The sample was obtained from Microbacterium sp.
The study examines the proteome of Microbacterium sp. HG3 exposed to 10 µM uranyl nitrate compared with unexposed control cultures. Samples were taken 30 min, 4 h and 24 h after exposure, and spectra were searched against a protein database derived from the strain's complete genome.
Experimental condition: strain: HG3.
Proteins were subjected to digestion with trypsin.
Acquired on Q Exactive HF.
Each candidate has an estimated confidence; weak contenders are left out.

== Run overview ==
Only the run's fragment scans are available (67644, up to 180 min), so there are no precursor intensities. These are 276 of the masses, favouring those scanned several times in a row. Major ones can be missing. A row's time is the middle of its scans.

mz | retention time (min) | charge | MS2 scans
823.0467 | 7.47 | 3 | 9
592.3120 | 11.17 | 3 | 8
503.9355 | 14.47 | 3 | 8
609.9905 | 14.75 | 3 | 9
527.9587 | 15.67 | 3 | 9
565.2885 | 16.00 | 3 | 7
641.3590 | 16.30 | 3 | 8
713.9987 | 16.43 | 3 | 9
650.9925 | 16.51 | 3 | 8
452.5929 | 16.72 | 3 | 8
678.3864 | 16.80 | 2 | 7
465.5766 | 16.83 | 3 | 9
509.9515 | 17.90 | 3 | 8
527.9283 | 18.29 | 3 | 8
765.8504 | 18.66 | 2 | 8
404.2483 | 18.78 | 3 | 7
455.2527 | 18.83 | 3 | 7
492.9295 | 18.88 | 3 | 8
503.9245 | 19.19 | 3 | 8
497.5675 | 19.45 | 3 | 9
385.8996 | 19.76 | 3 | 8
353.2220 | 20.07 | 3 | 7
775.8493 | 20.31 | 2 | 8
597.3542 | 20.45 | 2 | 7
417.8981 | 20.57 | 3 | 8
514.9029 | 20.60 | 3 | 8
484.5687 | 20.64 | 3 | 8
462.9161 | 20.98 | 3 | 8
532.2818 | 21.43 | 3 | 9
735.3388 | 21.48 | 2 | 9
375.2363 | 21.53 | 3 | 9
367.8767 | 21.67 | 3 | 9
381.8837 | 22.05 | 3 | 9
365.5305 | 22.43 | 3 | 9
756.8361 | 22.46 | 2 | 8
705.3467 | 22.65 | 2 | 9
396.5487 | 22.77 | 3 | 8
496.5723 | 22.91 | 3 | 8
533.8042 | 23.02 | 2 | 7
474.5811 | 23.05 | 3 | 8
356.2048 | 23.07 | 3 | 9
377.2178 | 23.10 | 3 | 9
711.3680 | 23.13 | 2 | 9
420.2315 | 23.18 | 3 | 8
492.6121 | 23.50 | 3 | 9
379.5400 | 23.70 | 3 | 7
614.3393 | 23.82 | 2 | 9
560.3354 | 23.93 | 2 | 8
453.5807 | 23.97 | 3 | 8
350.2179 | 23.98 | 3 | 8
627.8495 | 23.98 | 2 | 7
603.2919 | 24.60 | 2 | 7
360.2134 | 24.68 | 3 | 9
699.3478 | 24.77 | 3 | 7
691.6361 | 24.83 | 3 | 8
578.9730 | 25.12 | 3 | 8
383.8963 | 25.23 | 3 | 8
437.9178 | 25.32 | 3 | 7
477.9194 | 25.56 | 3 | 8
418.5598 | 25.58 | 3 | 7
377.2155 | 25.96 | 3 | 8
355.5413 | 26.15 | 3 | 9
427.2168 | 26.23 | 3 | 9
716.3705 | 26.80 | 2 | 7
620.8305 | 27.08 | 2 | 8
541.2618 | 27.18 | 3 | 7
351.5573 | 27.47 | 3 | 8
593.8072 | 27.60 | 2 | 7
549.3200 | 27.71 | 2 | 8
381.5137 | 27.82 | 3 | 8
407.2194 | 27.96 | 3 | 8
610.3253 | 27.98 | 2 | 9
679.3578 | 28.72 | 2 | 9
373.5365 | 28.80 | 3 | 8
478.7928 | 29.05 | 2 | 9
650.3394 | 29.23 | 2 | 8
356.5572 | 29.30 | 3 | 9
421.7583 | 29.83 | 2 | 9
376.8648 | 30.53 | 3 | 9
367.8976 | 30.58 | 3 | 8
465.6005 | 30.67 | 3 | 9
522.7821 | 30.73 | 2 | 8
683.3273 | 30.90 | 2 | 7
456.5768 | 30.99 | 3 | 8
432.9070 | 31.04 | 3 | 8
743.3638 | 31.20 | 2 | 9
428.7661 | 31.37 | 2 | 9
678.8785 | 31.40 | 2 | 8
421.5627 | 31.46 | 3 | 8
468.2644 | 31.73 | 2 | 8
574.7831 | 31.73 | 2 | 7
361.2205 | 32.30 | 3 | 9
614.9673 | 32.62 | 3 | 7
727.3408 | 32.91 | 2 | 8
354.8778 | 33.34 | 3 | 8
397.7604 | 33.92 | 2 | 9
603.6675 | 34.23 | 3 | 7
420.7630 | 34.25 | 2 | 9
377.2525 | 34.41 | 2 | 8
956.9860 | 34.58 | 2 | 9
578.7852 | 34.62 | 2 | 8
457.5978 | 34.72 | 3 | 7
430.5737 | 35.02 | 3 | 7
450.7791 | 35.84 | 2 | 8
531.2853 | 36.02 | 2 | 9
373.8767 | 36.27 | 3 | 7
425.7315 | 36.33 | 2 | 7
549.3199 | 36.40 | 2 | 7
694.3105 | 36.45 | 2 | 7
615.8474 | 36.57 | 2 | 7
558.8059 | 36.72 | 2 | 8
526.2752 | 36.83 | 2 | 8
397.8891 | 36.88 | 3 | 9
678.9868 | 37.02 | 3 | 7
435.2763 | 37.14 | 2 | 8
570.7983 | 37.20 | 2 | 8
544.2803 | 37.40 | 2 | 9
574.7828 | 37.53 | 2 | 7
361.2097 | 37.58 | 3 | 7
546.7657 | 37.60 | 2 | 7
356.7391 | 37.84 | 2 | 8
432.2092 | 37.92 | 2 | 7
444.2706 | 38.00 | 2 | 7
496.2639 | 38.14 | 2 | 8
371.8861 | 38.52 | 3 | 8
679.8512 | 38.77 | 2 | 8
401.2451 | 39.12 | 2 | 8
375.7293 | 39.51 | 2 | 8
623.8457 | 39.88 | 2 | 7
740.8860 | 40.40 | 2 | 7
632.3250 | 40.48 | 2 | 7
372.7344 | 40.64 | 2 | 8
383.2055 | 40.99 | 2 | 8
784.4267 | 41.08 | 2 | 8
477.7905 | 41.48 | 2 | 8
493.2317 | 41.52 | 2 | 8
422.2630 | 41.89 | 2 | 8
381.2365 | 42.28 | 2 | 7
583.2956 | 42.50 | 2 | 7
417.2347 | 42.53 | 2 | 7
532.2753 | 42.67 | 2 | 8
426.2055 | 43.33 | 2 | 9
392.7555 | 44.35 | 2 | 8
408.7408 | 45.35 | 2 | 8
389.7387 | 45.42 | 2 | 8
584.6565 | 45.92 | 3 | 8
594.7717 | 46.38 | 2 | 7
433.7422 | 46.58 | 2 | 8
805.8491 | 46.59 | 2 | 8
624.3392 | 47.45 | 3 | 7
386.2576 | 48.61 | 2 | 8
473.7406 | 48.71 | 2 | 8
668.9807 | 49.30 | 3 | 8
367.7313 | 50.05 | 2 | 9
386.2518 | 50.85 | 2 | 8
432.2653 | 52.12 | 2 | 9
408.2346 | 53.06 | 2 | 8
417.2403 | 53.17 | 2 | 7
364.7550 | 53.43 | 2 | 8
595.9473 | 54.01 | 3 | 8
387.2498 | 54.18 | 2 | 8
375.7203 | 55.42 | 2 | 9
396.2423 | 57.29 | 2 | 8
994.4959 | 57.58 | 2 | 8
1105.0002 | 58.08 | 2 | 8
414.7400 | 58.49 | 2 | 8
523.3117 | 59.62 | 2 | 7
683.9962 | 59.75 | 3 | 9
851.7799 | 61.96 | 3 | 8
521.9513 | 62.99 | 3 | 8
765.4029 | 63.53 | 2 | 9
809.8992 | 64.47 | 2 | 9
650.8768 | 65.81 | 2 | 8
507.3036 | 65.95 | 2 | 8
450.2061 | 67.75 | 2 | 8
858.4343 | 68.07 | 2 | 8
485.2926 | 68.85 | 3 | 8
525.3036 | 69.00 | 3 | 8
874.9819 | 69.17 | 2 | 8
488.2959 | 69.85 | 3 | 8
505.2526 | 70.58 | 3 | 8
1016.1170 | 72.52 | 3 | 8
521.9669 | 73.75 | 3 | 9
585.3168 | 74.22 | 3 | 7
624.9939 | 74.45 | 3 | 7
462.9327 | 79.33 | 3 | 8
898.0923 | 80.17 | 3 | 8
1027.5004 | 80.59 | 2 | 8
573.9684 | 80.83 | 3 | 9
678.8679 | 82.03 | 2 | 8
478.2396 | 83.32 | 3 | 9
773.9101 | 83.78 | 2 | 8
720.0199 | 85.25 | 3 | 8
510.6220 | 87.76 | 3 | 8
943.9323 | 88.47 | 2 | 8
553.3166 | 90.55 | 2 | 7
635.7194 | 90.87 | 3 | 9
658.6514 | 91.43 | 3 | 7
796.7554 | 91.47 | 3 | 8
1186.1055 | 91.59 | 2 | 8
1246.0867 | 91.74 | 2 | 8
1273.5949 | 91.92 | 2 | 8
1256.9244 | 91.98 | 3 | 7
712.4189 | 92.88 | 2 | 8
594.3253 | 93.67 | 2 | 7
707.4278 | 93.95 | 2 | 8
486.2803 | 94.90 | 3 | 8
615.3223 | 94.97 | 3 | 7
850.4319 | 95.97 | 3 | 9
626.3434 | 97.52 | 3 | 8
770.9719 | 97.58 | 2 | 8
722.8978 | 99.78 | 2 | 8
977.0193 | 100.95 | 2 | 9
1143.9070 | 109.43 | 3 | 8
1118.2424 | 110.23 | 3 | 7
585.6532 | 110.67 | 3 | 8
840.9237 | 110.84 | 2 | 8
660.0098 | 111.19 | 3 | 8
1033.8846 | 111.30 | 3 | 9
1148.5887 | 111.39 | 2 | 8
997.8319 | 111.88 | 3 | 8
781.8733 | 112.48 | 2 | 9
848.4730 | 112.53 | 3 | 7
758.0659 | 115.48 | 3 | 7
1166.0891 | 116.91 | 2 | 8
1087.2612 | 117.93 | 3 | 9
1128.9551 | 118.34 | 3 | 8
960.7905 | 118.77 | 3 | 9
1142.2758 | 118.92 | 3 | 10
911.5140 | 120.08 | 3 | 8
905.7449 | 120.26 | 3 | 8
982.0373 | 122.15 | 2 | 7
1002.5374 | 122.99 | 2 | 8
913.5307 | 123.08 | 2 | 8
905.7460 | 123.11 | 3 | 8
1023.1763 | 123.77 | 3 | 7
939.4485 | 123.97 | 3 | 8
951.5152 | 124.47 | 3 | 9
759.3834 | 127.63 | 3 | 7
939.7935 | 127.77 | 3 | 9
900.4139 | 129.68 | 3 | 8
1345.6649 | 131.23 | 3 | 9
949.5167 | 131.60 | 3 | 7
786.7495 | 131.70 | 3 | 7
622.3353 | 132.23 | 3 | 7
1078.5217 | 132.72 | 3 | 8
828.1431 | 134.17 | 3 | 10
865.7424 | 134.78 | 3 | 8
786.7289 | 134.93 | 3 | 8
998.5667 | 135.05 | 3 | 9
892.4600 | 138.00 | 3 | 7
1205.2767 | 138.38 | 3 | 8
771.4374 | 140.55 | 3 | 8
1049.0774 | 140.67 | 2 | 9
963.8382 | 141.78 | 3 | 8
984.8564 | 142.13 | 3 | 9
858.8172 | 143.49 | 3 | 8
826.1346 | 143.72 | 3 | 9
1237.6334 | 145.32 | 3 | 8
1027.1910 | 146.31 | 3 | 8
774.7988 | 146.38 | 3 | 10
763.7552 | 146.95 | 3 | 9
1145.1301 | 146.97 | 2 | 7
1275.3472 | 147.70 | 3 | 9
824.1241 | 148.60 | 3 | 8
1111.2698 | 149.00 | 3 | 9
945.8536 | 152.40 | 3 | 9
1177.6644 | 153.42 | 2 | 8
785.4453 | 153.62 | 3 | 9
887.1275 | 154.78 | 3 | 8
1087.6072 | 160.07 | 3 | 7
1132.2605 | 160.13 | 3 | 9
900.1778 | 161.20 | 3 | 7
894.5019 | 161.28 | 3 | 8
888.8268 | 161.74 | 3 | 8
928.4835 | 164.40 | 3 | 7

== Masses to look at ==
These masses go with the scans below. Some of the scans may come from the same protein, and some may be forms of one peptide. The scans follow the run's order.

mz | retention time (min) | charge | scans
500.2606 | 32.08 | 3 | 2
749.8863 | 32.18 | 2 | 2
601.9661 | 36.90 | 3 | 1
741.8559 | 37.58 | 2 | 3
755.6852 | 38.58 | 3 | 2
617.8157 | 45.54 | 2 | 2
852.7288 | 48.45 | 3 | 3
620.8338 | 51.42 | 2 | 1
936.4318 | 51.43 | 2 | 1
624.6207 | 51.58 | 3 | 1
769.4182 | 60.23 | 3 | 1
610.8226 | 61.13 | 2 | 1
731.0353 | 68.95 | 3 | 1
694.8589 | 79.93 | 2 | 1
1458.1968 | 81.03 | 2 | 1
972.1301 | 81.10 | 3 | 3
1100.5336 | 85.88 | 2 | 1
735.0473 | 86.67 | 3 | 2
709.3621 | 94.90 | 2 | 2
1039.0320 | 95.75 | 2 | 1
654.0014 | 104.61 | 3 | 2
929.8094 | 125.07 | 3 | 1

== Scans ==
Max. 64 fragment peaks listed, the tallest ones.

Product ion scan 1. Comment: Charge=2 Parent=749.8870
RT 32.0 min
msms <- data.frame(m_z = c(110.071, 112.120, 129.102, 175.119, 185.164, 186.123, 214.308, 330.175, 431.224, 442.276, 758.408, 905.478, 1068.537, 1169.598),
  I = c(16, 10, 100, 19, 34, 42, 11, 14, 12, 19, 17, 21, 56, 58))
Interpreted peaks:
175.119 → y(1)+ +R
442.276 → y(4)+ +PLG
758.408 → y(7)+ +NTT
905.478 → y(8)+ +F
1068.537 → y(9)+ +Y
1169.598 → y(10)+ +T
330.175 → b(4)+
431.224 → b(5)+ +T
186.123 → GK internal
Suggested sequence: SGGKTYFNTTPLGR [0.90]
From: Argininosuccinate synthase (argG, A0ACD4B6H0, Microbacterium maritypicum)

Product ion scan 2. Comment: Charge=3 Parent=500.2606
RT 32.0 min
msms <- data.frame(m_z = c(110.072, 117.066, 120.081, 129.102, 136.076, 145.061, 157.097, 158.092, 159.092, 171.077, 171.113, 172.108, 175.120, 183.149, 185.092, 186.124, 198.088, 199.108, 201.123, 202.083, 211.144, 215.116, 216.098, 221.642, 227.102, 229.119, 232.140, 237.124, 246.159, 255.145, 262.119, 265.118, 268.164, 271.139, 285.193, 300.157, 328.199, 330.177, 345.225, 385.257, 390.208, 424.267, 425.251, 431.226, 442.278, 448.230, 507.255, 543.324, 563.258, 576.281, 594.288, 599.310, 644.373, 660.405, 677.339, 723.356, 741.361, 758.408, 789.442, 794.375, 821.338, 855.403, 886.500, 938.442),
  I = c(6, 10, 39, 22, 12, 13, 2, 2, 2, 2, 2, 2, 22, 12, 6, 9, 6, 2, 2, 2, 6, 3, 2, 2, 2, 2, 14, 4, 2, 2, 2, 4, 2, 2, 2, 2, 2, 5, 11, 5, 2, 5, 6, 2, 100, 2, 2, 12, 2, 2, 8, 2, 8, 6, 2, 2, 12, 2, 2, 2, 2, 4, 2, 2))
Same neutral mass as scan 1, in a different charge state and at about the same time. The peaks in common include that scan's b(4)+, b(5)+, y(1)+, y(4)+ and y(7)+.
Interpreted peaks:
175.120 → y(1)+ +R
232.140 → y(2)+ +G
345.225 → y(3)+ +L
442.278 → y(4)+ +P
221.642 → y(4)++
543.324 → y(5)+ +T
644.373 → y(6)+ +T
758.408 → y(7)+ +N
145.061 → b(2)+ +SG
202.083 → b(3)+ +G
330.177 → b(4)+ +K
431.226 → b(5)+ +T
594.288 → b(6)+ +Y
741.361 → b(7)+ +F
855.403 → b(8)+ +N
158.092 → y(1)-NH3+
215.116 → y(2)-NH3+
328.199 → y(3)-NH3+
424.267 → y(4)-H2O+
425.251 → y(4)-NH3+
576.281 → b(6)-H2O+
723.356 → b(7)-H2O+
938.442 → b(9)-H2O+
117.066 → a(2)+
171.113 → LG internal
183.149 → PL-CO internal
186.124 → GK internal
198.088 → NT-H2O internal
199.108 → TP internal
211.144 → PL internal
216.098 → NT internal
237.124 → TY-CO internal
262.119 → FN internal
265.118 → TY internal
268.164 → PLG internal
300.157 → TTP internal
120.081 → imm(F)
136.076 → imm(Y)
Suggested sequence: SGGKTYFNTTPLGR [0.99]
From: Argininosuccinate synthase (argG, A0ACD4B6H0, Microbacterium maritypicum)

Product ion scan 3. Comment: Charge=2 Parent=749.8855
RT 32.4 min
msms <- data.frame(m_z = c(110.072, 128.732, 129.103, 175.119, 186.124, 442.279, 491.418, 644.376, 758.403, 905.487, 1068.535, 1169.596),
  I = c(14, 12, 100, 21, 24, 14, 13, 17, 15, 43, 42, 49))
Same precursor as scan 1 and at about the same time. The peaks in common include scan 1's y(1)+, y(4)+, y(8)+, y(9)+ and y(10)+.
Interpreted peaks:
175.119 → y(1)+ +R
442.279 → y(4)+ +PLG
644.376 → y(6)+ +TT
905.487 → y(8)+ +FN
1068.535 → y(9)+ +Y
1169.596 → y(10)+ +T
186.124 → GK internal
Suggested sequence: SGGKTYFNTTPLGR [0.99]
From: Argininosuccinate synthase (argG, A0ACD4B6H0, Microbacterium maritypicum)

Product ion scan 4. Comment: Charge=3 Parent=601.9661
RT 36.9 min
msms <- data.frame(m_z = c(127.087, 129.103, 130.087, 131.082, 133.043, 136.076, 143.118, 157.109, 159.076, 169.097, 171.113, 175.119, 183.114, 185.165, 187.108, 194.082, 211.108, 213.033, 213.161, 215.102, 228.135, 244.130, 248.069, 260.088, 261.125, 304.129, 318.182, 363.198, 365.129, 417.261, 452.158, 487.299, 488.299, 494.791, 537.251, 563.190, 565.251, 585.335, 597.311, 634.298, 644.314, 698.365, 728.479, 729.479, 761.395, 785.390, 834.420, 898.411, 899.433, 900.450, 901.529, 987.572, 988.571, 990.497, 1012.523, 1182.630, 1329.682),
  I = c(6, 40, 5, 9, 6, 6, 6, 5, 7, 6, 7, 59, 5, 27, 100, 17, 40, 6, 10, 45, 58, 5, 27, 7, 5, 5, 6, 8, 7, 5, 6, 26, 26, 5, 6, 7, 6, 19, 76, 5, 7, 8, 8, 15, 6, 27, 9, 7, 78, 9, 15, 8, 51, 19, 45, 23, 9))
Interpreted peaks:
175.119 → y(1)+ +R
363.198 → y(3)+ +ST
597.311 → y(5)+ +PH
698.365 → y(6)+ +T
785.390 → y(7)+ +S
899.433 → y(8)+ +N
1012.523 → y(9)+ +I
1182.630 → y(11)+ +GL
1329.682 → y(12)+ +F
228.135 → b(2)+ +VQ
157.109 → y(1)-H2O+
211.108 → b(2)-NH3+
143.118 → GL-CO internal
171.113 → GL internal
248.069 → SC[Carbamidomethyl] internal
318.182 → FGL internal
365.129 → C[Carbamidomethyl]FG internal
452.158 → SC[Carbamidomethyl]FG internal
133.043 → imm(C(cam))
Suggested sequence: VQSC[Carbamidomethyl]FGLINSTPHSTR [0.99]

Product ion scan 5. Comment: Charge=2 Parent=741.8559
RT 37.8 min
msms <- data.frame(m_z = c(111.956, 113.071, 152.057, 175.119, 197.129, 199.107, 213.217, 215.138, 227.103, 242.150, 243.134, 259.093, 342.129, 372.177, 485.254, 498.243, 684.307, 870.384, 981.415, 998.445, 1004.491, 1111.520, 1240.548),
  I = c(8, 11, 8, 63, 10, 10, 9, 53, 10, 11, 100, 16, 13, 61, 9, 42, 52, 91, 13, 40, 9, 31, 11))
Interpreted peaks:
175.119 → y(1)+ +R
498.243 → y(4)+ +AHD
684.307 → y(6)+ +AD
870.384 → y(7)+ +W
998.445 → y(8)+ +Q
1111.520 → y(9)+ +I
243.134 → b(2)+ +IE
372.177 → b(3)+ +E
485.254 → b(4)+ +I
981.415 → y(8)-NH3+
215.138 → a(2)+
242.150 → IQ internal
259.093 → EE internal
Suggested sequence: IEEIQWADAHDR [0.99]
From: Sugar ABC transporter substrate-binding protein (PWF71_03990, A0AAJ6APM6, Microbacterium maritypicum)

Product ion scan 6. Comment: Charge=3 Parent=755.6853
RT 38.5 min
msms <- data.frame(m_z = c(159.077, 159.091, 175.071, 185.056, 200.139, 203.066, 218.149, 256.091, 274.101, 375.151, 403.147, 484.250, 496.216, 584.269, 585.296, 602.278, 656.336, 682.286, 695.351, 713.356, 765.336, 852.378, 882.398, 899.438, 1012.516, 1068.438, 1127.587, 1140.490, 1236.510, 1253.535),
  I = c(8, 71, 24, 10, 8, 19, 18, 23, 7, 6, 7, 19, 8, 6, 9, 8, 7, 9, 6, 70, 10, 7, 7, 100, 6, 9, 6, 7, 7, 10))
Interpreted peaks:
218.149 → y(2)+ +AK
484.250 → y(4)+ +HE
585.296 → y(5)+ +T
656.336 → y(6)+ +A
713.356 → y(7)+ +G
899.438 → y(8)+ +W
1012.516 → y(9)+ +I
203.066 → b(2)+ +DS
274.101 → b(3)+ +A
403.147 → b(4)+ +E
602.278 → b(6)+ +KA
765.336 → b(7)+ +Y
852.378 → b(8)+ +S
1068.438 → b(10)+ +TD
1253.535 → b(12)+ +AN
200.139 → y(2)-H2O+
695.351 → y(7)-H2O+
882.398 → y(8)-NH3+
185.056 → b(2)-H2O+
256.091 → b(3)-H2O+
584.269 → b(6)-H2O+
1236.510 → b(12)-NH3+
175.071 → a(2)+
375.151 → a(4)+
159.077 → SA internal
159.091 → imm(W)
Suggested sequence: DSAEKAYSTDANIWGATHEAK [0.99]
From: Argininosuccinate synthase (argG, A0ACD4B6H0, Microbacterium maritypicum)

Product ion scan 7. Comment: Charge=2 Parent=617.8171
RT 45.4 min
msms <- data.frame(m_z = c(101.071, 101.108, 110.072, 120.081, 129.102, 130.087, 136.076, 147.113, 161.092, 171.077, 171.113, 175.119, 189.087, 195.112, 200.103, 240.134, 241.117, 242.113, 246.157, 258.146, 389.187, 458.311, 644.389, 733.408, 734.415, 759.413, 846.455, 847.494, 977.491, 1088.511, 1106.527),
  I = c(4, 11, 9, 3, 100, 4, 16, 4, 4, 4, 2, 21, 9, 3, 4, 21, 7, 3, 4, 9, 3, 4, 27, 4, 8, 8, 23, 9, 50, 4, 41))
Interpreted peaks:
175.119 → y(1)+ +R
246.157 → y(2)+ +A
458.311 → y(4)+ +LV
644.389 → y(5)+ +W
759.413 → y(6)+ +D
846.455 → y(7)+ +S
977.491 → y(8)+ +M
1106.527 → y(9)+ +E
258.146 → b(2)+ +KE
389.187 → b(3)+ +M
1088.511 → y(9)-H2O+
240.134 → b(2)-H2O+
241.117 → b(2)-NH3+
101.108 → a(1)+
171.113 → VA internal
Suggested sequence: KEMSDWLVAR [0.99]
From: Argininosuccinate synthase (argG, A0ACD4B6H0, Microbacterium maritypicum)

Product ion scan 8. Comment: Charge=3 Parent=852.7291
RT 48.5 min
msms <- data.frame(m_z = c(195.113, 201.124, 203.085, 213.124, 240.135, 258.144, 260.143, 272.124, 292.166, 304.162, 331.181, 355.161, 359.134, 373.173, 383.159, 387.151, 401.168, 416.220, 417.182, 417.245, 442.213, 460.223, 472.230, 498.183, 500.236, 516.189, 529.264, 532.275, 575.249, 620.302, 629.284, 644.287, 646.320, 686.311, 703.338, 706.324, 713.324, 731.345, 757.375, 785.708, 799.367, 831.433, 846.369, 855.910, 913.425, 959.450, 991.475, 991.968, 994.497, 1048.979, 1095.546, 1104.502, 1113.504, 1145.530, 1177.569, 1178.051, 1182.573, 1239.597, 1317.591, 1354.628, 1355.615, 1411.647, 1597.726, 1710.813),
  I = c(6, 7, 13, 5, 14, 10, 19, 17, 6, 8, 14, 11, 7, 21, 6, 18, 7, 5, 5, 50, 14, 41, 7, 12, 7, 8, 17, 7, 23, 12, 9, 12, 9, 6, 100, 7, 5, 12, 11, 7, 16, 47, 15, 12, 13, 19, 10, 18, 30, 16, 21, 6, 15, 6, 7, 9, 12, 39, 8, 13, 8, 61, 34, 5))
Interpreted peaks:
304.162 → y(2)+ +ER
417.245 → y(3)+ +I
532.275 → y(4)+ +D
646.320 → y(5)+ +N
703.338 → y(6)+ +G
831.433 → y(7)+ +K
416.220 → y(7)++
994.497 → y(8)+ +Y
1095.546 → y(9)+ +T
1182.573 → y(10)+ +S
1239.597 → y(11)+ +G
620.302 → y(11)++
1354.628 → y(12)+ +D
1411.647 → y(13)+ +G
706.324 → y(13)++
1597.726 → y(14)+ +W
799.367 → y(14)++
1710.813 → y(15)+ +I
855.910 → y(15)++
913.425 → y(16)++ +D
991.475 → y(18)++ +GV
1048.979 → y(19)++ +D
1113.504 → y(20)++ +E
203.085 → b(2)+ +AM
331.181 → b(3)+ +K
460.223 → b(4)+ +E
575.249 → b(5)+ +D
731.345 → b(7)+ +GV
846.369 → b(8)+ +D
959.450 → b(9)+ +I
1145.530 → b(10)+ +W
1317.591 → b(12)+ +GD
629.284 → y(5)-NH3+
686.311 → y(6)-NH3+
1104.502 → y(20)-H2O++
442.213 → b(4)-H2O+
713.324 → b(7)-H2O+
240.135 → KE-H2O internal
258.144 → KE internal
260.143 → MK internal
272.124 → DGV internal
292.166 → YK internal
355.161 → KED-H2O internal
359.134 → WGD internal
373.173 → KED internal
387.151 → DGVD internal
401.168 → EDGV internal
991.968 → y(18)++ isotope
Suggested sequence: AMKEDGVDIWGDGSTYKGNDIER [0.99]
From: Argininosuccinate synthase (argG, A0ACD4B6H0, Microbacterium maritypicum)

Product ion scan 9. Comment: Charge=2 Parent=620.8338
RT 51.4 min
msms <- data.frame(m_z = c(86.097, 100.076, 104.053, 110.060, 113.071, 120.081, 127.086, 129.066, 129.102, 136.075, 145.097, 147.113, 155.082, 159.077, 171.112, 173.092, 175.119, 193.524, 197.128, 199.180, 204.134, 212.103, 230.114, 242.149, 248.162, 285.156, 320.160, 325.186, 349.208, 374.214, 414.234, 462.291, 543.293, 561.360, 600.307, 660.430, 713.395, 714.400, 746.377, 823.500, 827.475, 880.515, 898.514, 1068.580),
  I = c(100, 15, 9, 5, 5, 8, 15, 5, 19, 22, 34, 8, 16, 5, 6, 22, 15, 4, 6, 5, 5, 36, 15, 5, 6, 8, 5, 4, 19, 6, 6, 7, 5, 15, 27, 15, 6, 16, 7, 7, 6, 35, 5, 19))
Interpreted peaks:
147.113 → y(1)+ +K
248.162 → y(2)+ +T
349.208 → y(3)+ +T
462.291 → y(4)+ +L
561.360 → y(5)+ +V
660.430 → y(6)+ +V
823.500 → y(7)+ +Y
880.515 → y(8)+ +G
1068.580 → y(10)+ +GM
173.092 → b(2)+ +AT
230.114 → b(3)+ +G
129.102 → y(1)-H2O+
155.082 → b(2)-H2O+
212.103 → b(3)-H2O+
145.097 → a(2)+
159.077 → TG internal
320.160 → GYV internal
86.097 → imm(L/I)
104.053 → imm(M)
136.075 → imm(Y)
Suggested sequence: ATGMGYVVLTTK [0.99]
Likely also present: GAITALIGPNGAGK (2+), giving b(2)+ 129.066, y(2)+ 204.134, b(3)+ 242.149, b(5)+ 414.234, y(6)+ 543.293, y(7)+ 600.307, y(8)+ 713.395

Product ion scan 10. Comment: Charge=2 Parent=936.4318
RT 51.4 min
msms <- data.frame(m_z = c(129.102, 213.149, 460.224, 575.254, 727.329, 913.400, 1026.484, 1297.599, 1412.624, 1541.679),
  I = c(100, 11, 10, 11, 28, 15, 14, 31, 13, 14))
Against scan 8, this peptide measures about 684.32 Da lighter. Recurring here: scan 8's b(4)+ and b(5)+. Moved by the same mass: that scan's y(13)+ to 727.329 (y(7)+ here), y(14)+ to 913.400 (y(8)+ here), y(15)+ to 1026.484 (y(9)+ here).
Interpreted peaks:
727.329 → y(7)+
913.400 → y(8)+ +W
1026.484 → y(9)+ +I
1297.599 → y(12)+ +GVD
1412.624 → y(13)+ +D
1541.679 → y(14)+ +E
460.224 → b(4)+
575.254 → b(5)+ +D
129.102 → y(1)-H2O+
Suggested sequence: AMKEDGVDIWGDGSTYK [0.90]
From: Argininosuccinate synthase (argG, A0ACD4B6H0, Microbacterium maritypicum)

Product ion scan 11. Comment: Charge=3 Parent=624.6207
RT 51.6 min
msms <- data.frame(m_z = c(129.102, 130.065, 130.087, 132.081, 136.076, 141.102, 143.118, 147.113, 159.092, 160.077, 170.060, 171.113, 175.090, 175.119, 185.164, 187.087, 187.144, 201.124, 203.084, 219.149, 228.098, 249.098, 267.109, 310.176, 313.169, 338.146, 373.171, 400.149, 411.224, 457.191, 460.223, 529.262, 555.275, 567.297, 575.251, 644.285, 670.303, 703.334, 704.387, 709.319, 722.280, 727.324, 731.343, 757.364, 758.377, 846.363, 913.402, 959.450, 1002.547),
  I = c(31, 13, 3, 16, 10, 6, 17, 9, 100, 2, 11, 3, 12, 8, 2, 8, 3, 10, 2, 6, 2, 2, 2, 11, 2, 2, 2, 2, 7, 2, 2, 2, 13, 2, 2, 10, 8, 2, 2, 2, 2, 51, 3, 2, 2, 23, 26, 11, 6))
The same neutral mass as scan 10, in a different charge state and at about the same time. The peaks in common include scan 10's b(4)+, b(5)+, y(7)+ and y(8)+.
Interpreted peaks:
147.113 → y(1)+ +K
310.176 → y(2)+ +Y
411.224 → y(3)+ +T
555.275 → y(5)+ +GS
670.303 → y(6)+ +D
727.324 → y(7)+ +G
913.402 → y(8)+ +W
203.084 → b(2)+ +AM
460.223 → b(4)+ +KE
575.251 → b(5)+ +D
731.343 → b(7)+ +GV
846.363 → b(8)+ +D
959.450 → b(9)+ +I
129.102 → y(1)-H2O+
130.087 → y(1)-NH3+
709.319 → y(7)-H2O+
313.169 → b(3)-H2O+
175.090 → a(2)+
373.171 → KED internal
136.076 → imm(Y)
159.092 → imm(W)
Suggested sequence: AMKEDGVDIWGDGSTYK [0.99]
From: Argininosuccinate synthase (argG, A0ACD4B6H0, Microbacterium maritypicum)

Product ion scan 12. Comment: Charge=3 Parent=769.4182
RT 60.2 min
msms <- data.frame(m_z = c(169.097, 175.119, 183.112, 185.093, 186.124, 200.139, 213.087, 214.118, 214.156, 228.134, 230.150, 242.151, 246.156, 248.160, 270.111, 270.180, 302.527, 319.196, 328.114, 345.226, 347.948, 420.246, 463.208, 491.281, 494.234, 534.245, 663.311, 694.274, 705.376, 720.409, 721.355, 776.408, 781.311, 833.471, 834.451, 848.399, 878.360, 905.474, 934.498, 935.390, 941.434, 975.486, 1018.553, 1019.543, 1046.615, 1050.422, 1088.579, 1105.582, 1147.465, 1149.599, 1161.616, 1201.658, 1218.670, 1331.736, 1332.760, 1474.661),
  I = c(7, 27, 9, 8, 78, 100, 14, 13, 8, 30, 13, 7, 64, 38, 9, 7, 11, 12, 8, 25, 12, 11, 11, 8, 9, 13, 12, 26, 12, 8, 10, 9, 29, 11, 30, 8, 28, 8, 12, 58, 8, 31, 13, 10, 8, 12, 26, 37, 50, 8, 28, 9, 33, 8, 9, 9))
Interpreted peaks:
248.160 → y(2)+ +TK
319.196 → y(3)+ +A
420.246 → y(4)+ +T
491.281 → y(5)+ +A
705.376 → y(7)+ +DV
833.471 → y(8)+ +K
1018.553 → y(10)+ +GQ
1105.582 → y(11)+ +S
1218.670 → y(12)+ +L
1331.736 → y(13)+ +I
230.150 → b(2)+ +KT
663.311 → b(6)+
975.486 → b(9)+ +IQA
1088.579 → b(10)+ +I
1201.658 → b(11)+ +L
214.118 → b(4)-H2O++
Suggested sequence: KTTNSMIQAILSGQKDVATATK [0.99]
From: Sugar ABC transporter substrate-binding protein (PWF71_03990, A0AAJ6APM6, Microbacterium maritypicum)
Likely also present: NIGEIGHIIVDPDGPSC[Carbamidomethyl]AC[Carbamidomethyl]GAR (3+), giving y(1)+ 175.119, b(2)+ 228.134, y(2)+ 246.156, y(4)+ 463.208, y(5)+ 534.245, y(6)+ 694.274, y(7)+ 781.311, y(8)+ 878.360, y(11)+ 1147.465

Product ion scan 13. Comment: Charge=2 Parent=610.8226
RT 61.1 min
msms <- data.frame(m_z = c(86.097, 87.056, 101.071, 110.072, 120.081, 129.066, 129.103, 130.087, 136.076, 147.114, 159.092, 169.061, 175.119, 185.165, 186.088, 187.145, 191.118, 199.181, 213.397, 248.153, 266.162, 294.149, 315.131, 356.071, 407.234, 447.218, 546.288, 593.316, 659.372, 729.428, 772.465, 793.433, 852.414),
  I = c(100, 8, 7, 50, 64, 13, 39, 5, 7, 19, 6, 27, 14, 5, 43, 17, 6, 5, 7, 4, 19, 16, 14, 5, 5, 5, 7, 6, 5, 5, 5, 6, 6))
Interpreted peaks:
147.114 → y(1)+ +K
294.149 → y(2)+ +M[Oxidation]
407.234 → y(3)+ +I
593.316 → y(4)+ +W
793.433 → y(6)+ +TV
186.088 → b(2)+ +GQ
315.131 → b(3)+ +E
129.103 → y(1)-H2O+
130.087 → y(1)-NH3+
169.061 → b(2)-NH3+
86.097 → imm(L/I)
101.071 → imm(Q)
159.092 → imm(W)
Suggested sequence: GQELTVWIM[Oxidation]K [0.99]
From: Sugar ABC transporter substrate-binding protein (PWF71_03990, A0AAJ6APM6, Microbacterium maritypicum)

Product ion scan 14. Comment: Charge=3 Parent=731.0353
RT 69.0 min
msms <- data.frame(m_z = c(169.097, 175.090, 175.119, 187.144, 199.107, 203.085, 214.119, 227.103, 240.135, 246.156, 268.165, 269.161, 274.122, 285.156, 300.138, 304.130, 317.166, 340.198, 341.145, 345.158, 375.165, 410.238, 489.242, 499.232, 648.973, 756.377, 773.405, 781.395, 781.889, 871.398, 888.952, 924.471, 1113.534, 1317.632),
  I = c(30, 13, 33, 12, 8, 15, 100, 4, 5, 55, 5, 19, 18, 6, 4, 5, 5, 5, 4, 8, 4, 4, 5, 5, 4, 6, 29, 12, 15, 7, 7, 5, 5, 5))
Interpreted peaks:
175.119 → y(1)+ +R
246.156 → y(2)+ +A
489.242 → y(4)+ +NE
773.405 → y(7)+ +GAR
781.395 → y(15)++
214.119 → b(3)+ +AAA
345.158 → b(4)+ +M
756.377 → y(7)-NH3+
871.398 → y(8)-NH3+
1113.534 → y(10)-NH3+
499.232 → b(6)-H2O+
317.166 → a(4)+
175.090 → AM-CO internal
203.085 → AM internal
274.122 → AAM internal
304.130 → MAT internal
Suggested sequence: AAAMATLGFAGVEIDGARNEAR [0.90]

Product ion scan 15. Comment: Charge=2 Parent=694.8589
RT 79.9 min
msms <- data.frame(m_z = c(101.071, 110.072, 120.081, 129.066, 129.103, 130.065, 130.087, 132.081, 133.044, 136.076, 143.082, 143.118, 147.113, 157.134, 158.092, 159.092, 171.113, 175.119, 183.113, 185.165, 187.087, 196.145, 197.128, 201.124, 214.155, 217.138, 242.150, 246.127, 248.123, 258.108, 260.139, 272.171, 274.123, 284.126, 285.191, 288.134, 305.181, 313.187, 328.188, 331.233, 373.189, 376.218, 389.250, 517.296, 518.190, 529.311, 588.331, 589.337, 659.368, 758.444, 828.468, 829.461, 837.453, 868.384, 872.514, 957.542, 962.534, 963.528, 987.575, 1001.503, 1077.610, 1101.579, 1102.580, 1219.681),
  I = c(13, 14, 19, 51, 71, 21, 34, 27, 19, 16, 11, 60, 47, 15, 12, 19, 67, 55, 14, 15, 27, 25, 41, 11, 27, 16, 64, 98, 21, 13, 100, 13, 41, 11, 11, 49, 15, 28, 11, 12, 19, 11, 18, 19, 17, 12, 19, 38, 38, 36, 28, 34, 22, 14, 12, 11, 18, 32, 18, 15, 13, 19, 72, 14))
Interpreted peaks:
147.113 → y(1)+ +K
331.233 → y(3)+ +AI
517.296 → y(5)+ +GE
588.331 → y(6)+ +A
659.368 → y(7)+ +A
758.444 → y(8)+ +V
1101.579 → y(11)+ +DDI
288.134 → b(2)+ +TW
518.190 → b(4)+ +DD
129.103 → y(1)-H2O+
130.087 → y(1)-NH3+
260.139 → a(2)+
258.108 → AGE internal
328.188 → DIV internal
159.092 → imm(W)
Suggested sequence: TWDDIVAAGEAIK [0.99]
From: Sugar ABC transporter substrate-binding protein (PWF71_03990, A0AAJ6APM6, Microbacterium maritypicum)
Likely also present: AVAAITEELLASAK (2+), giving b(2)+ 171.113, b(3)+ 242.150, y(3)+ 305.181, b(4)+ 313.187, y(4)+ 376.218

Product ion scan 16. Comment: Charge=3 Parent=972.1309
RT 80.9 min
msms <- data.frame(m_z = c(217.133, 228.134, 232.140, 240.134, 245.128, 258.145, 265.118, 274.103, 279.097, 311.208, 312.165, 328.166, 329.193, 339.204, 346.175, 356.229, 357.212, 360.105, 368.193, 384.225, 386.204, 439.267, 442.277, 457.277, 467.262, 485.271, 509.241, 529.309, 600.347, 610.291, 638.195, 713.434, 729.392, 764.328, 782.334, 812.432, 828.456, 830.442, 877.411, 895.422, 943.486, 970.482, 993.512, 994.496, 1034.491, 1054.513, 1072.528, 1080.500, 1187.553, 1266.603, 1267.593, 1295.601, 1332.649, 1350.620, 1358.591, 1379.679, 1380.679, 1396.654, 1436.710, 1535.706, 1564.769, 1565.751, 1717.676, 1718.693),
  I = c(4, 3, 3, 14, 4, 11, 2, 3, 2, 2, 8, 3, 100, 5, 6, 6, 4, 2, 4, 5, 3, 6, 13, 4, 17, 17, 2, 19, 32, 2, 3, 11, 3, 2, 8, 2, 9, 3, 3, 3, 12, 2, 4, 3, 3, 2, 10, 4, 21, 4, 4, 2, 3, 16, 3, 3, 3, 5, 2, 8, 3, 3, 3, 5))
Interpreted peaks:
232.140 → y(2)+ +GR
329.193 → y(3)+ +P
442.277 → y(4)+ +I
529.309 → y(5)+ +S
600.347 → y(6)+ +A
713.434 → y(7)+ +I
828.456 → y(8)+ +D
943.486 → y(9)+ +D
1072.528 → y(10)+ +E
1187.553 → y(11)+ +D
1350.620 → y(12)+ +Y
1535.706 → y(14)+ +GQ
258.145 → b(2)+ +EK
386.204 → b(4)+ +GA
485.271 → b(5)+ +V
729.392 → b(7)+ +PF
830.442 → b(8)+ +T
993.512 → b(9)+ +Y
1266.603 → b(12)+ +TGD
1379.679 → b(13)+ +L
1436.710 → b(14)+ +G
1564.769 → b(15)+ +Q
312.165 → y(3)-NH3+
1054.513 → y(10)-H2O+
240.134 → b(2)-H2O+
368.193 → b(4)-H2O+
467.262 → b(5)-H2O+
812.432 → b(8)-H2O+
457.277 → a(5)+
217.133 → PF-CO internal
228.134 → GAV internal
245.128 → PF internal
265.118 → TY internal
274.103 → TGD internal
279.097 → YD internal
328.166 → PFT-H2O internal
346.175 → PFT internal
356.229 → KGAV internal
360.105 → DED internal
509.241 → PFTY internal
610.291 → PFTYT internal
1380.679 → b(13)+ isotope
Suggested sequence: EKGAVPFTYTGDLGQYDEDDIASIPGR [0.99]
From: Argininosuccinate synthase (argG, A0ACD4B6H0, Microbacterium maritypicum)

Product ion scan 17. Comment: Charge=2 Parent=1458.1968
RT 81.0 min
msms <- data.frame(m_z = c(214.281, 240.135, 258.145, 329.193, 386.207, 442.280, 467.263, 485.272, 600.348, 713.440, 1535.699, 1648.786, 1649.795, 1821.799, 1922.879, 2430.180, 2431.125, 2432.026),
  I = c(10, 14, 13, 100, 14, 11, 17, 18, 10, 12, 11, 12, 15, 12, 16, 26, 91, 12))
Interpreted peaks:
329.193 → y(3)+ +PGR
442.280 → y(4)+ +I
600.348 → y(6)+ +AS
713.440 → y(7)+ +I
1535.699 → y(14)+
1648.786 → y(15)+ +L
258.145 → b(2)+ +EK
386.207 → b(4)+ +GA
485.272 → b(5)+ +V
240.135 → b(2)-H2O+
467.263 → b(5)-H2O+
1649.795 → y(15)+ isotope
Suggested sequence: EKGAVPFTYTGDLGQYDEDDIASIPGR via the M+1 peak [0.85]; other [0.15]
From: Argininosuccinate synthase (argG, A0ACD4B6H0, Microbacterium maritypicum)

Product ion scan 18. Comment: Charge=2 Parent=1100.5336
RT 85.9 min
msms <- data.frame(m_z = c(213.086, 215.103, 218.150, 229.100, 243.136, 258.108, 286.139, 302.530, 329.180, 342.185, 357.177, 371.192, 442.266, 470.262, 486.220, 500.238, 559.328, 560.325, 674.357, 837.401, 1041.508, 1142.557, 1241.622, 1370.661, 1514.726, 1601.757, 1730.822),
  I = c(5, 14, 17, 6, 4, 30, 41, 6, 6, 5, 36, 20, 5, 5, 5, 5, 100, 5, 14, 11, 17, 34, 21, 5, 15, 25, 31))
Interpreted peaks:
218.150 → y(2)+ +AK
559.328 → y(5)+ +PMI
674.357 → y(6)+ +D
1041.508 → y(9)+ +GFY
1142.557 → y(10)+ +T
1241.622 → y(11)+ +V
1370.661 → y(12)+ +E
1514.726 → y(14)+ +GS
1601.757 → y(15)+ +S
215.103 → b(2)+ +VD
286.139 → b(3)+ +A
357.177 → b(4)+ +A
470.262 → b(5)+ +I
329.180 → a(4)+
442.266 → a(5)+
213.086 → DP internal
229.100 → PM internal
243.136 → IE internal
258.108 → DAA internal
342.185 → PMI internal
371.192 → DAAI internal
Suggested sequence: VDAAIESGSEVTGFYDPMIAK [0.99]

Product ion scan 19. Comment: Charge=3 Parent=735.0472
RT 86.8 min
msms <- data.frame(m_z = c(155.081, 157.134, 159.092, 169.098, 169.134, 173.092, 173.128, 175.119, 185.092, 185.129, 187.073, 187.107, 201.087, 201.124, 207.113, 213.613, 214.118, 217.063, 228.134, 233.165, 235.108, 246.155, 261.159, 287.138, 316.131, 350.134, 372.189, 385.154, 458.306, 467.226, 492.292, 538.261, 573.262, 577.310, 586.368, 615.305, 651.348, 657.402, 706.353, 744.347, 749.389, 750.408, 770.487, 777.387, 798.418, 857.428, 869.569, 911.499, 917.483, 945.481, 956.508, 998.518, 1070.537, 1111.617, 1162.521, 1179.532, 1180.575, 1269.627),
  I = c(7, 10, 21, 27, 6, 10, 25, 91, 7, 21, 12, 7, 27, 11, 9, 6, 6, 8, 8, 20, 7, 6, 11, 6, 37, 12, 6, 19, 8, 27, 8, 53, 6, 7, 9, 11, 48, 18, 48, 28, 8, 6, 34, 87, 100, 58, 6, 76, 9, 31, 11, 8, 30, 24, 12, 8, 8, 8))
Interpreted peaks:
175.119 → y(1)+ +R
467.226 → y(3)+ +YE
538.261 → y(4)+ +A
651.348 → y(5)+ +I
798.418 → y(6)+ +F
911.499 → y(7)+ +L
1111.617 → y(9)+ +SL
749.389 → y(13)++
577.310 → b(5)+
706.353 → b(6)+ +E
777.387 → b(7)+ +A
945.481 → b(9)+ +PA
287.138 → y(2)-NH3+
1162.521 → b(11)-NH3+
917.483 → a(9)+
157.134 → IA-CO internal
169.098 → AP internal
173.092 → EA-CO internal
173.128 → SL-CO internal
185.129 → IA internal
201.087 → EA internal
201.124 → SL internal
207.113 → AY-CO internal
233.165 → LF-CO internal
235.108 → AY internal
261.159 → LF internal
316.131 → PAM[Oxidation] internal
Suggested sequence: SRGIYEAPAM[Oxidation]SLLFIAYER [0.99]
From: Argininosuccinate synthase (argG, A0ACD4B6H0, Microbacterium maritypicum)

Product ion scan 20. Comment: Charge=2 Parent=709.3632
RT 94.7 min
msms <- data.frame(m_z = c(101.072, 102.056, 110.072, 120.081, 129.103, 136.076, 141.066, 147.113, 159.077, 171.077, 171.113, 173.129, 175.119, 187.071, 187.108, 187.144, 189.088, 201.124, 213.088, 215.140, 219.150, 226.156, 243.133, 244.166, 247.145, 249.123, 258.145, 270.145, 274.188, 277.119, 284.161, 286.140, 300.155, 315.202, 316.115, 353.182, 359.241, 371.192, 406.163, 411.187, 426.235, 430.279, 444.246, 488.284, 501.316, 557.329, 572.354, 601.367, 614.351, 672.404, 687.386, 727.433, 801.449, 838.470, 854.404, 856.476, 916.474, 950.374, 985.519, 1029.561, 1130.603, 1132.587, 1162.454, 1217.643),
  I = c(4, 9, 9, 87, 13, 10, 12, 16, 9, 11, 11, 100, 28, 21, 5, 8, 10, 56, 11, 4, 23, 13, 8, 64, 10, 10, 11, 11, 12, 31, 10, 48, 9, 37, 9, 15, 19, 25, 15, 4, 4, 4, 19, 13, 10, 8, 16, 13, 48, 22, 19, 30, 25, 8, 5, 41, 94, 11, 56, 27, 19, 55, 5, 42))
Interpreted peaks:
147.113 → y(1)+ +K
244.166 → y(2)+ +P
315.202 → y(3)+ +A
444.246 → y(4)+ +E
557.329 → y(5)+ +L
614.351 → y(6)+ +G
727.433 → y(7)+ +L
856.476 → y(8)+ +E
985.519 → y(9)+ +E
1132.587 → y(10)+ +F
187.071 → b(2)+ +AD
286.140 → b(3)+ +V
129.103 → y(1)-H2O+
226.156 → y(2)-H2O+
426.235 → y(4)-H2O+
838.470 → y(8)-H2O+
159.077 → a(2)+
258.145 → a(3)+
300.155 → ELG internal
371.192 → GLEA internal
406.163 → FEE internal
102.056 → imm(E)
120.081 → imm(F)
Suggested sequence: ADVFEELGLEAPK [0.99]
From: Sugar ABC transporter substrate-binding protein (PWF71_03990, A0AAJ6APM6, Microbacterium maritypicum)

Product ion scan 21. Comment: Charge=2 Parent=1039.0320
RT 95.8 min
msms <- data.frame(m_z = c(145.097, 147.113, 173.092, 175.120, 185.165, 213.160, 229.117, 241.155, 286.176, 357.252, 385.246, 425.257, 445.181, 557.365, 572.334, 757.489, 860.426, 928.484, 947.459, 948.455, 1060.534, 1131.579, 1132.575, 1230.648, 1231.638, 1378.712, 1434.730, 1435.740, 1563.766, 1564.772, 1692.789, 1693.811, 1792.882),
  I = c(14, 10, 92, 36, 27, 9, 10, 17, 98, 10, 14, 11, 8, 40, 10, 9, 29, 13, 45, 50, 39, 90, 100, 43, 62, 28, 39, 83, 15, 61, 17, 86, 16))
Interpreted peaks:
175.120 → y(1)+ +R
425.257 → y(3)+ +HI
572.334 → y(4)+ +F
860.426 → y(7)+ +C[Carbamidomethyl]GA
947.459 → y(8)+ +S
1060.534 → y(9)+ +L
1131.579 → y(10)+ +A
1230.648 → y(11)+ +V
1434.730 → y(13)+ +GF
1563.766 → y(14)+ +E
1692.789 → y(15)+ +E
173.092 → b(2)+ +TA
286.176 → b(3)+ +L
385.246 → b(4)+ +V
928.484 → b(9)-H2O+
145.097 → a(2)+
357.252 → a(4)+
185.165 → LV-CO internal
213.160 → LV internal
229.117 → VE internal
948.455 → y(8)+ isotope
1132.575 → y(10)+ isotope
Suggested sequence: TALVEEGFVALSC[Carbamidomethyl]GAFHIR [0.99]
From: Argininosuccinate synthase (argG, A0ACD4B6H0, Microbacterium maritypicum)

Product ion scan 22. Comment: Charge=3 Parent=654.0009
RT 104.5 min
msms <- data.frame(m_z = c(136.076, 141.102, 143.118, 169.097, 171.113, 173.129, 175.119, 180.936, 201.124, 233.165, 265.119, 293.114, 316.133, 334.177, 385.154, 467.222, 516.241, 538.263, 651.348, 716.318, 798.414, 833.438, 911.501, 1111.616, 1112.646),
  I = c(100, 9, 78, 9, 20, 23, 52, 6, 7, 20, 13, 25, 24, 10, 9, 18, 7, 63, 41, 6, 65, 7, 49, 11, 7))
Compared with scan 19, the neutral mass is about 243.14 Da lighter. The peaks in common include scan 19's y(1)+, y(3)+, y(4)+, y(5)+, y(6)+, y(7)+ and y(9)+. Moved by the same mass: scan 19's b(5)+ to 334.177 (b(3)+ here).
Interpreted peaks:
175.119 → y(1)+ +R
467.222 → y(3)+ +YE
538.263 → y(4)+ +A
651.348 → y(5)+ +I
798.414 → y(6)+ +F
911.501 → y(7)+ +L
1111.616 → y(9)+ +SL
171.113 → b(2)+ +GI
334.177 → b(3)+ +Y
516.241 → b(5)-H2O+
143.118 → a(2)+
141.102 → AP-CO internal
169.097 → AP internal
173.129 → SL-CO internal
201.124 → SL internal
265.119 → YE-CO internal
293.114 → YE internal
316.133 → PAM[Oxidation] internal
136.076 → imm(Y)
Suggested sequence: GIYEAPAM[Oxidation]SLLFIAYER [0.99]
From: Argininosuccinate synthase (argG, A0ACD4B6H0, Microbacterium maritypicum)

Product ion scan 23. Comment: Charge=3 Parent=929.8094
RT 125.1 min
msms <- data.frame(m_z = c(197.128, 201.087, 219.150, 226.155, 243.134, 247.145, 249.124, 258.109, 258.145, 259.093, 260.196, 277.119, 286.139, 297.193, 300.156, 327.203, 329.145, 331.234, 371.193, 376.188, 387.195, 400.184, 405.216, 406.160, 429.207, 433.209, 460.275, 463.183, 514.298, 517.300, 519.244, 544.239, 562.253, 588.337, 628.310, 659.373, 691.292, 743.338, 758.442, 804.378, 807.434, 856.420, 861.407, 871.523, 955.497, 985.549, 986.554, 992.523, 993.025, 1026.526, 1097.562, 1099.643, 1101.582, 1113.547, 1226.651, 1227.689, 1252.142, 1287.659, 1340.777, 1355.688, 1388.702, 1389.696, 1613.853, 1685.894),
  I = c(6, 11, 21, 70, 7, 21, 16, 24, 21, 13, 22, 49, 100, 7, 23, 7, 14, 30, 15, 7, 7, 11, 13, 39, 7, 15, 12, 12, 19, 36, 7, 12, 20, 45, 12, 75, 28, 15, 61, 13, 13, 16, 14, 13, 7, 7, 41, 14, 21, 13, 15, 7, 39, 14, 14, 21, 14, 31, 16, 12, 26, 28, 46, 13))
Relative to scan 15, the neutral mass is about 1398.70 Da heavier. Shared peaks include that scan's y(3)+, y(5)+, y(6)+, y(7)+, y(8)+ and y(11)+.
Interpreted peaks:
260.196 → y(2)+ +IK
331.234 → y(3)+ +A
460.275 → y(4)+ +E
517.300 → y(5)+ +G
588.337 → y(6)+ +A
659.373 → y(7)+ +A
758.442 → y(8)+ +V
871.523 → y(9)+ +I
986.554 → y(10)+ +D
1101.582 → y(11)+ +D
1287.659 → y(12)+ +W
1388.702 → y(13)+ +T
1613.853 → y(15)+ +PK
807.434 → y(15)++
992.523 → y(19)++
286.139 → b(3)+ +ADV
433.209 → b(4)+ +F
562.253 → b(5)+ +E
691.292 → b(6)+ +E
804.378 → b(7)+ +L
861.407 → b(8)+ +G
955.497 → y(18)-NH3++
544.239 → b(5)-H2O+
258.145 → a(3)+
405.216 → a(4)+
201.087 → EA internal
219.150 → VF-CO internal
226.155 → PK internal
243.134 → EL internal
247.145 → VF internal
249.124 → FE-CO internal
258.109 → AGE internal
259.093 → EE internal
277.119 → FE internal
297.193 → APK internal
300.156 → ELG internal
327.203 → PKT internal
329.145 → AAGE internal
371.193 → GLEA internal
376.188 → VFE internal
406.160 → FEE internal
519.244 → FEEL internal
628.310 → PKTWD internal
743.338 → PKTWDD internal
993.025 → y(19)++ isotope
1389.696 → y(13)+ isotope
Suggested sequence: ADVFEELGLEAPKTWDDIVAAGEAIK [0.99]
From: Sugar ABC transporter substrate-binding protein (PWF71_03990, A0AAJ6APM6, Microbacterium maritypicum)

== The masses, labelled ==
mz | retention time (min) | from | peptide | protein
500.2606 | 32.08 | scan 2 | SGGKTYFNTTPLGR | argG
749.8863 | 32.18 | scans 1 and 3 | SGGKTYFNTTPLGR | argG
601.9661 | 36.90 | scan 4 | VQSC[Carbamidomethyl]FGLINSTPHSTR | -
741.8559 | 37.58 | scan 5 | IEEIQWADAHDR | Sugar ABC transporter substrate-binding protein (A0AAJ6APM6)
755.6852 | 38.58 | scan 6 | DSAEKAYSTDANIWGATHEAK | argG
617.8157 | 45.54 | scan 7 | KEMSDWLVAR | argG
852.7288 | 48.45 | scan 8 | AMKEDGVDIWGDGSTYKGNDIER | argG
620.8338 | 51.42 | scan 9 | ATGMGYVVLTTK | -
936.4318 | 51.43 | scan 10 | AMKEDGVDIWGDGSTYK | argG
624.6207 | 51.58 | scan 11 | AMKEDGVDIWGDGSTYK | argG
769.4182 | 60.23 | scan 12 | KTTNSMIQAILSGQKDVATATK | Sugar ABC transporter substrate-binding protein (A0AAJ6APM6)
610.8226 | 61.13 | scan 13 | GQELTVWIM[Oxidation]K | Sugar ABC transporter substrate-binding protein (A0AAJ6APM6)
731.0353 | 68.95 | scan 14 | AAAMATLGFAGVEIDGARNEAR | -
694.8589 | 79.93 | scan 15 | TWDDIVAAGEAIK | Sugar ABC transporter substrate-binding protein (A0AAJ6APM6)
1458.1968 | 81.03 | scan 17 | EKGAVPFTYTGDLGQYDEDDIASIPGR via the M+1 peak | argG
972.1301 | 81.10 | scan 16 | EKGAVPFTYTGDLGQYDEDDIASIPGR | argG
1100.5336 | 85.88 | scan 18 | VDAAIESGSEVTGFYDPMIAK | -
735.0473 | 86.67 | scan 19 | SRGIYEAPAM[Oxidation]SLLFIAYER | argG
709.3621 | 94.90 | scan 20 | ADVFEELGLEAPK | Sugar ABC transporter substrate-binding protein (A0AAJ6APM6)
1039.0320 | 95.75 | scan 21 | TALVEEGFVALSC[Carbamidomethyl]GAFHIR | argG
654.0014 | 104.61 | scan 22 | GIYEAPAM[Oxidation]SLLFIAYER | argG
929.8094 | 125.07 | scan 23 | ADVFEELGLEAPKTWDDIVAAGEAIK | Sugar ABC transporter substrate-binding protein (A0AAJ6APM6)

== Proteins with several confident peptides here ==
- Scans 1, 2, 3, 6, 7, 8, 10, 11, 16, 17, 19, 21 and 22: 9 peptides of Argininosuccinate synthase (argG, A0ACD4B6H0, Microbacterium maritypicum). These scans cover residues 33-59, 75-107, 117-139, 170-179, 185-205 and 288-306 of its 481 residues.
- Scans 5, 12, 13, 15, 20 and 23: 6 peptides of Sugar ABC transporter substrate-binding protein (PWF71_03990, A0AAJ6APM6, Microbacterium maritypicum). These scans cover residues 35-44, 71-82, 159-184 and 395-416 of its 429 residues.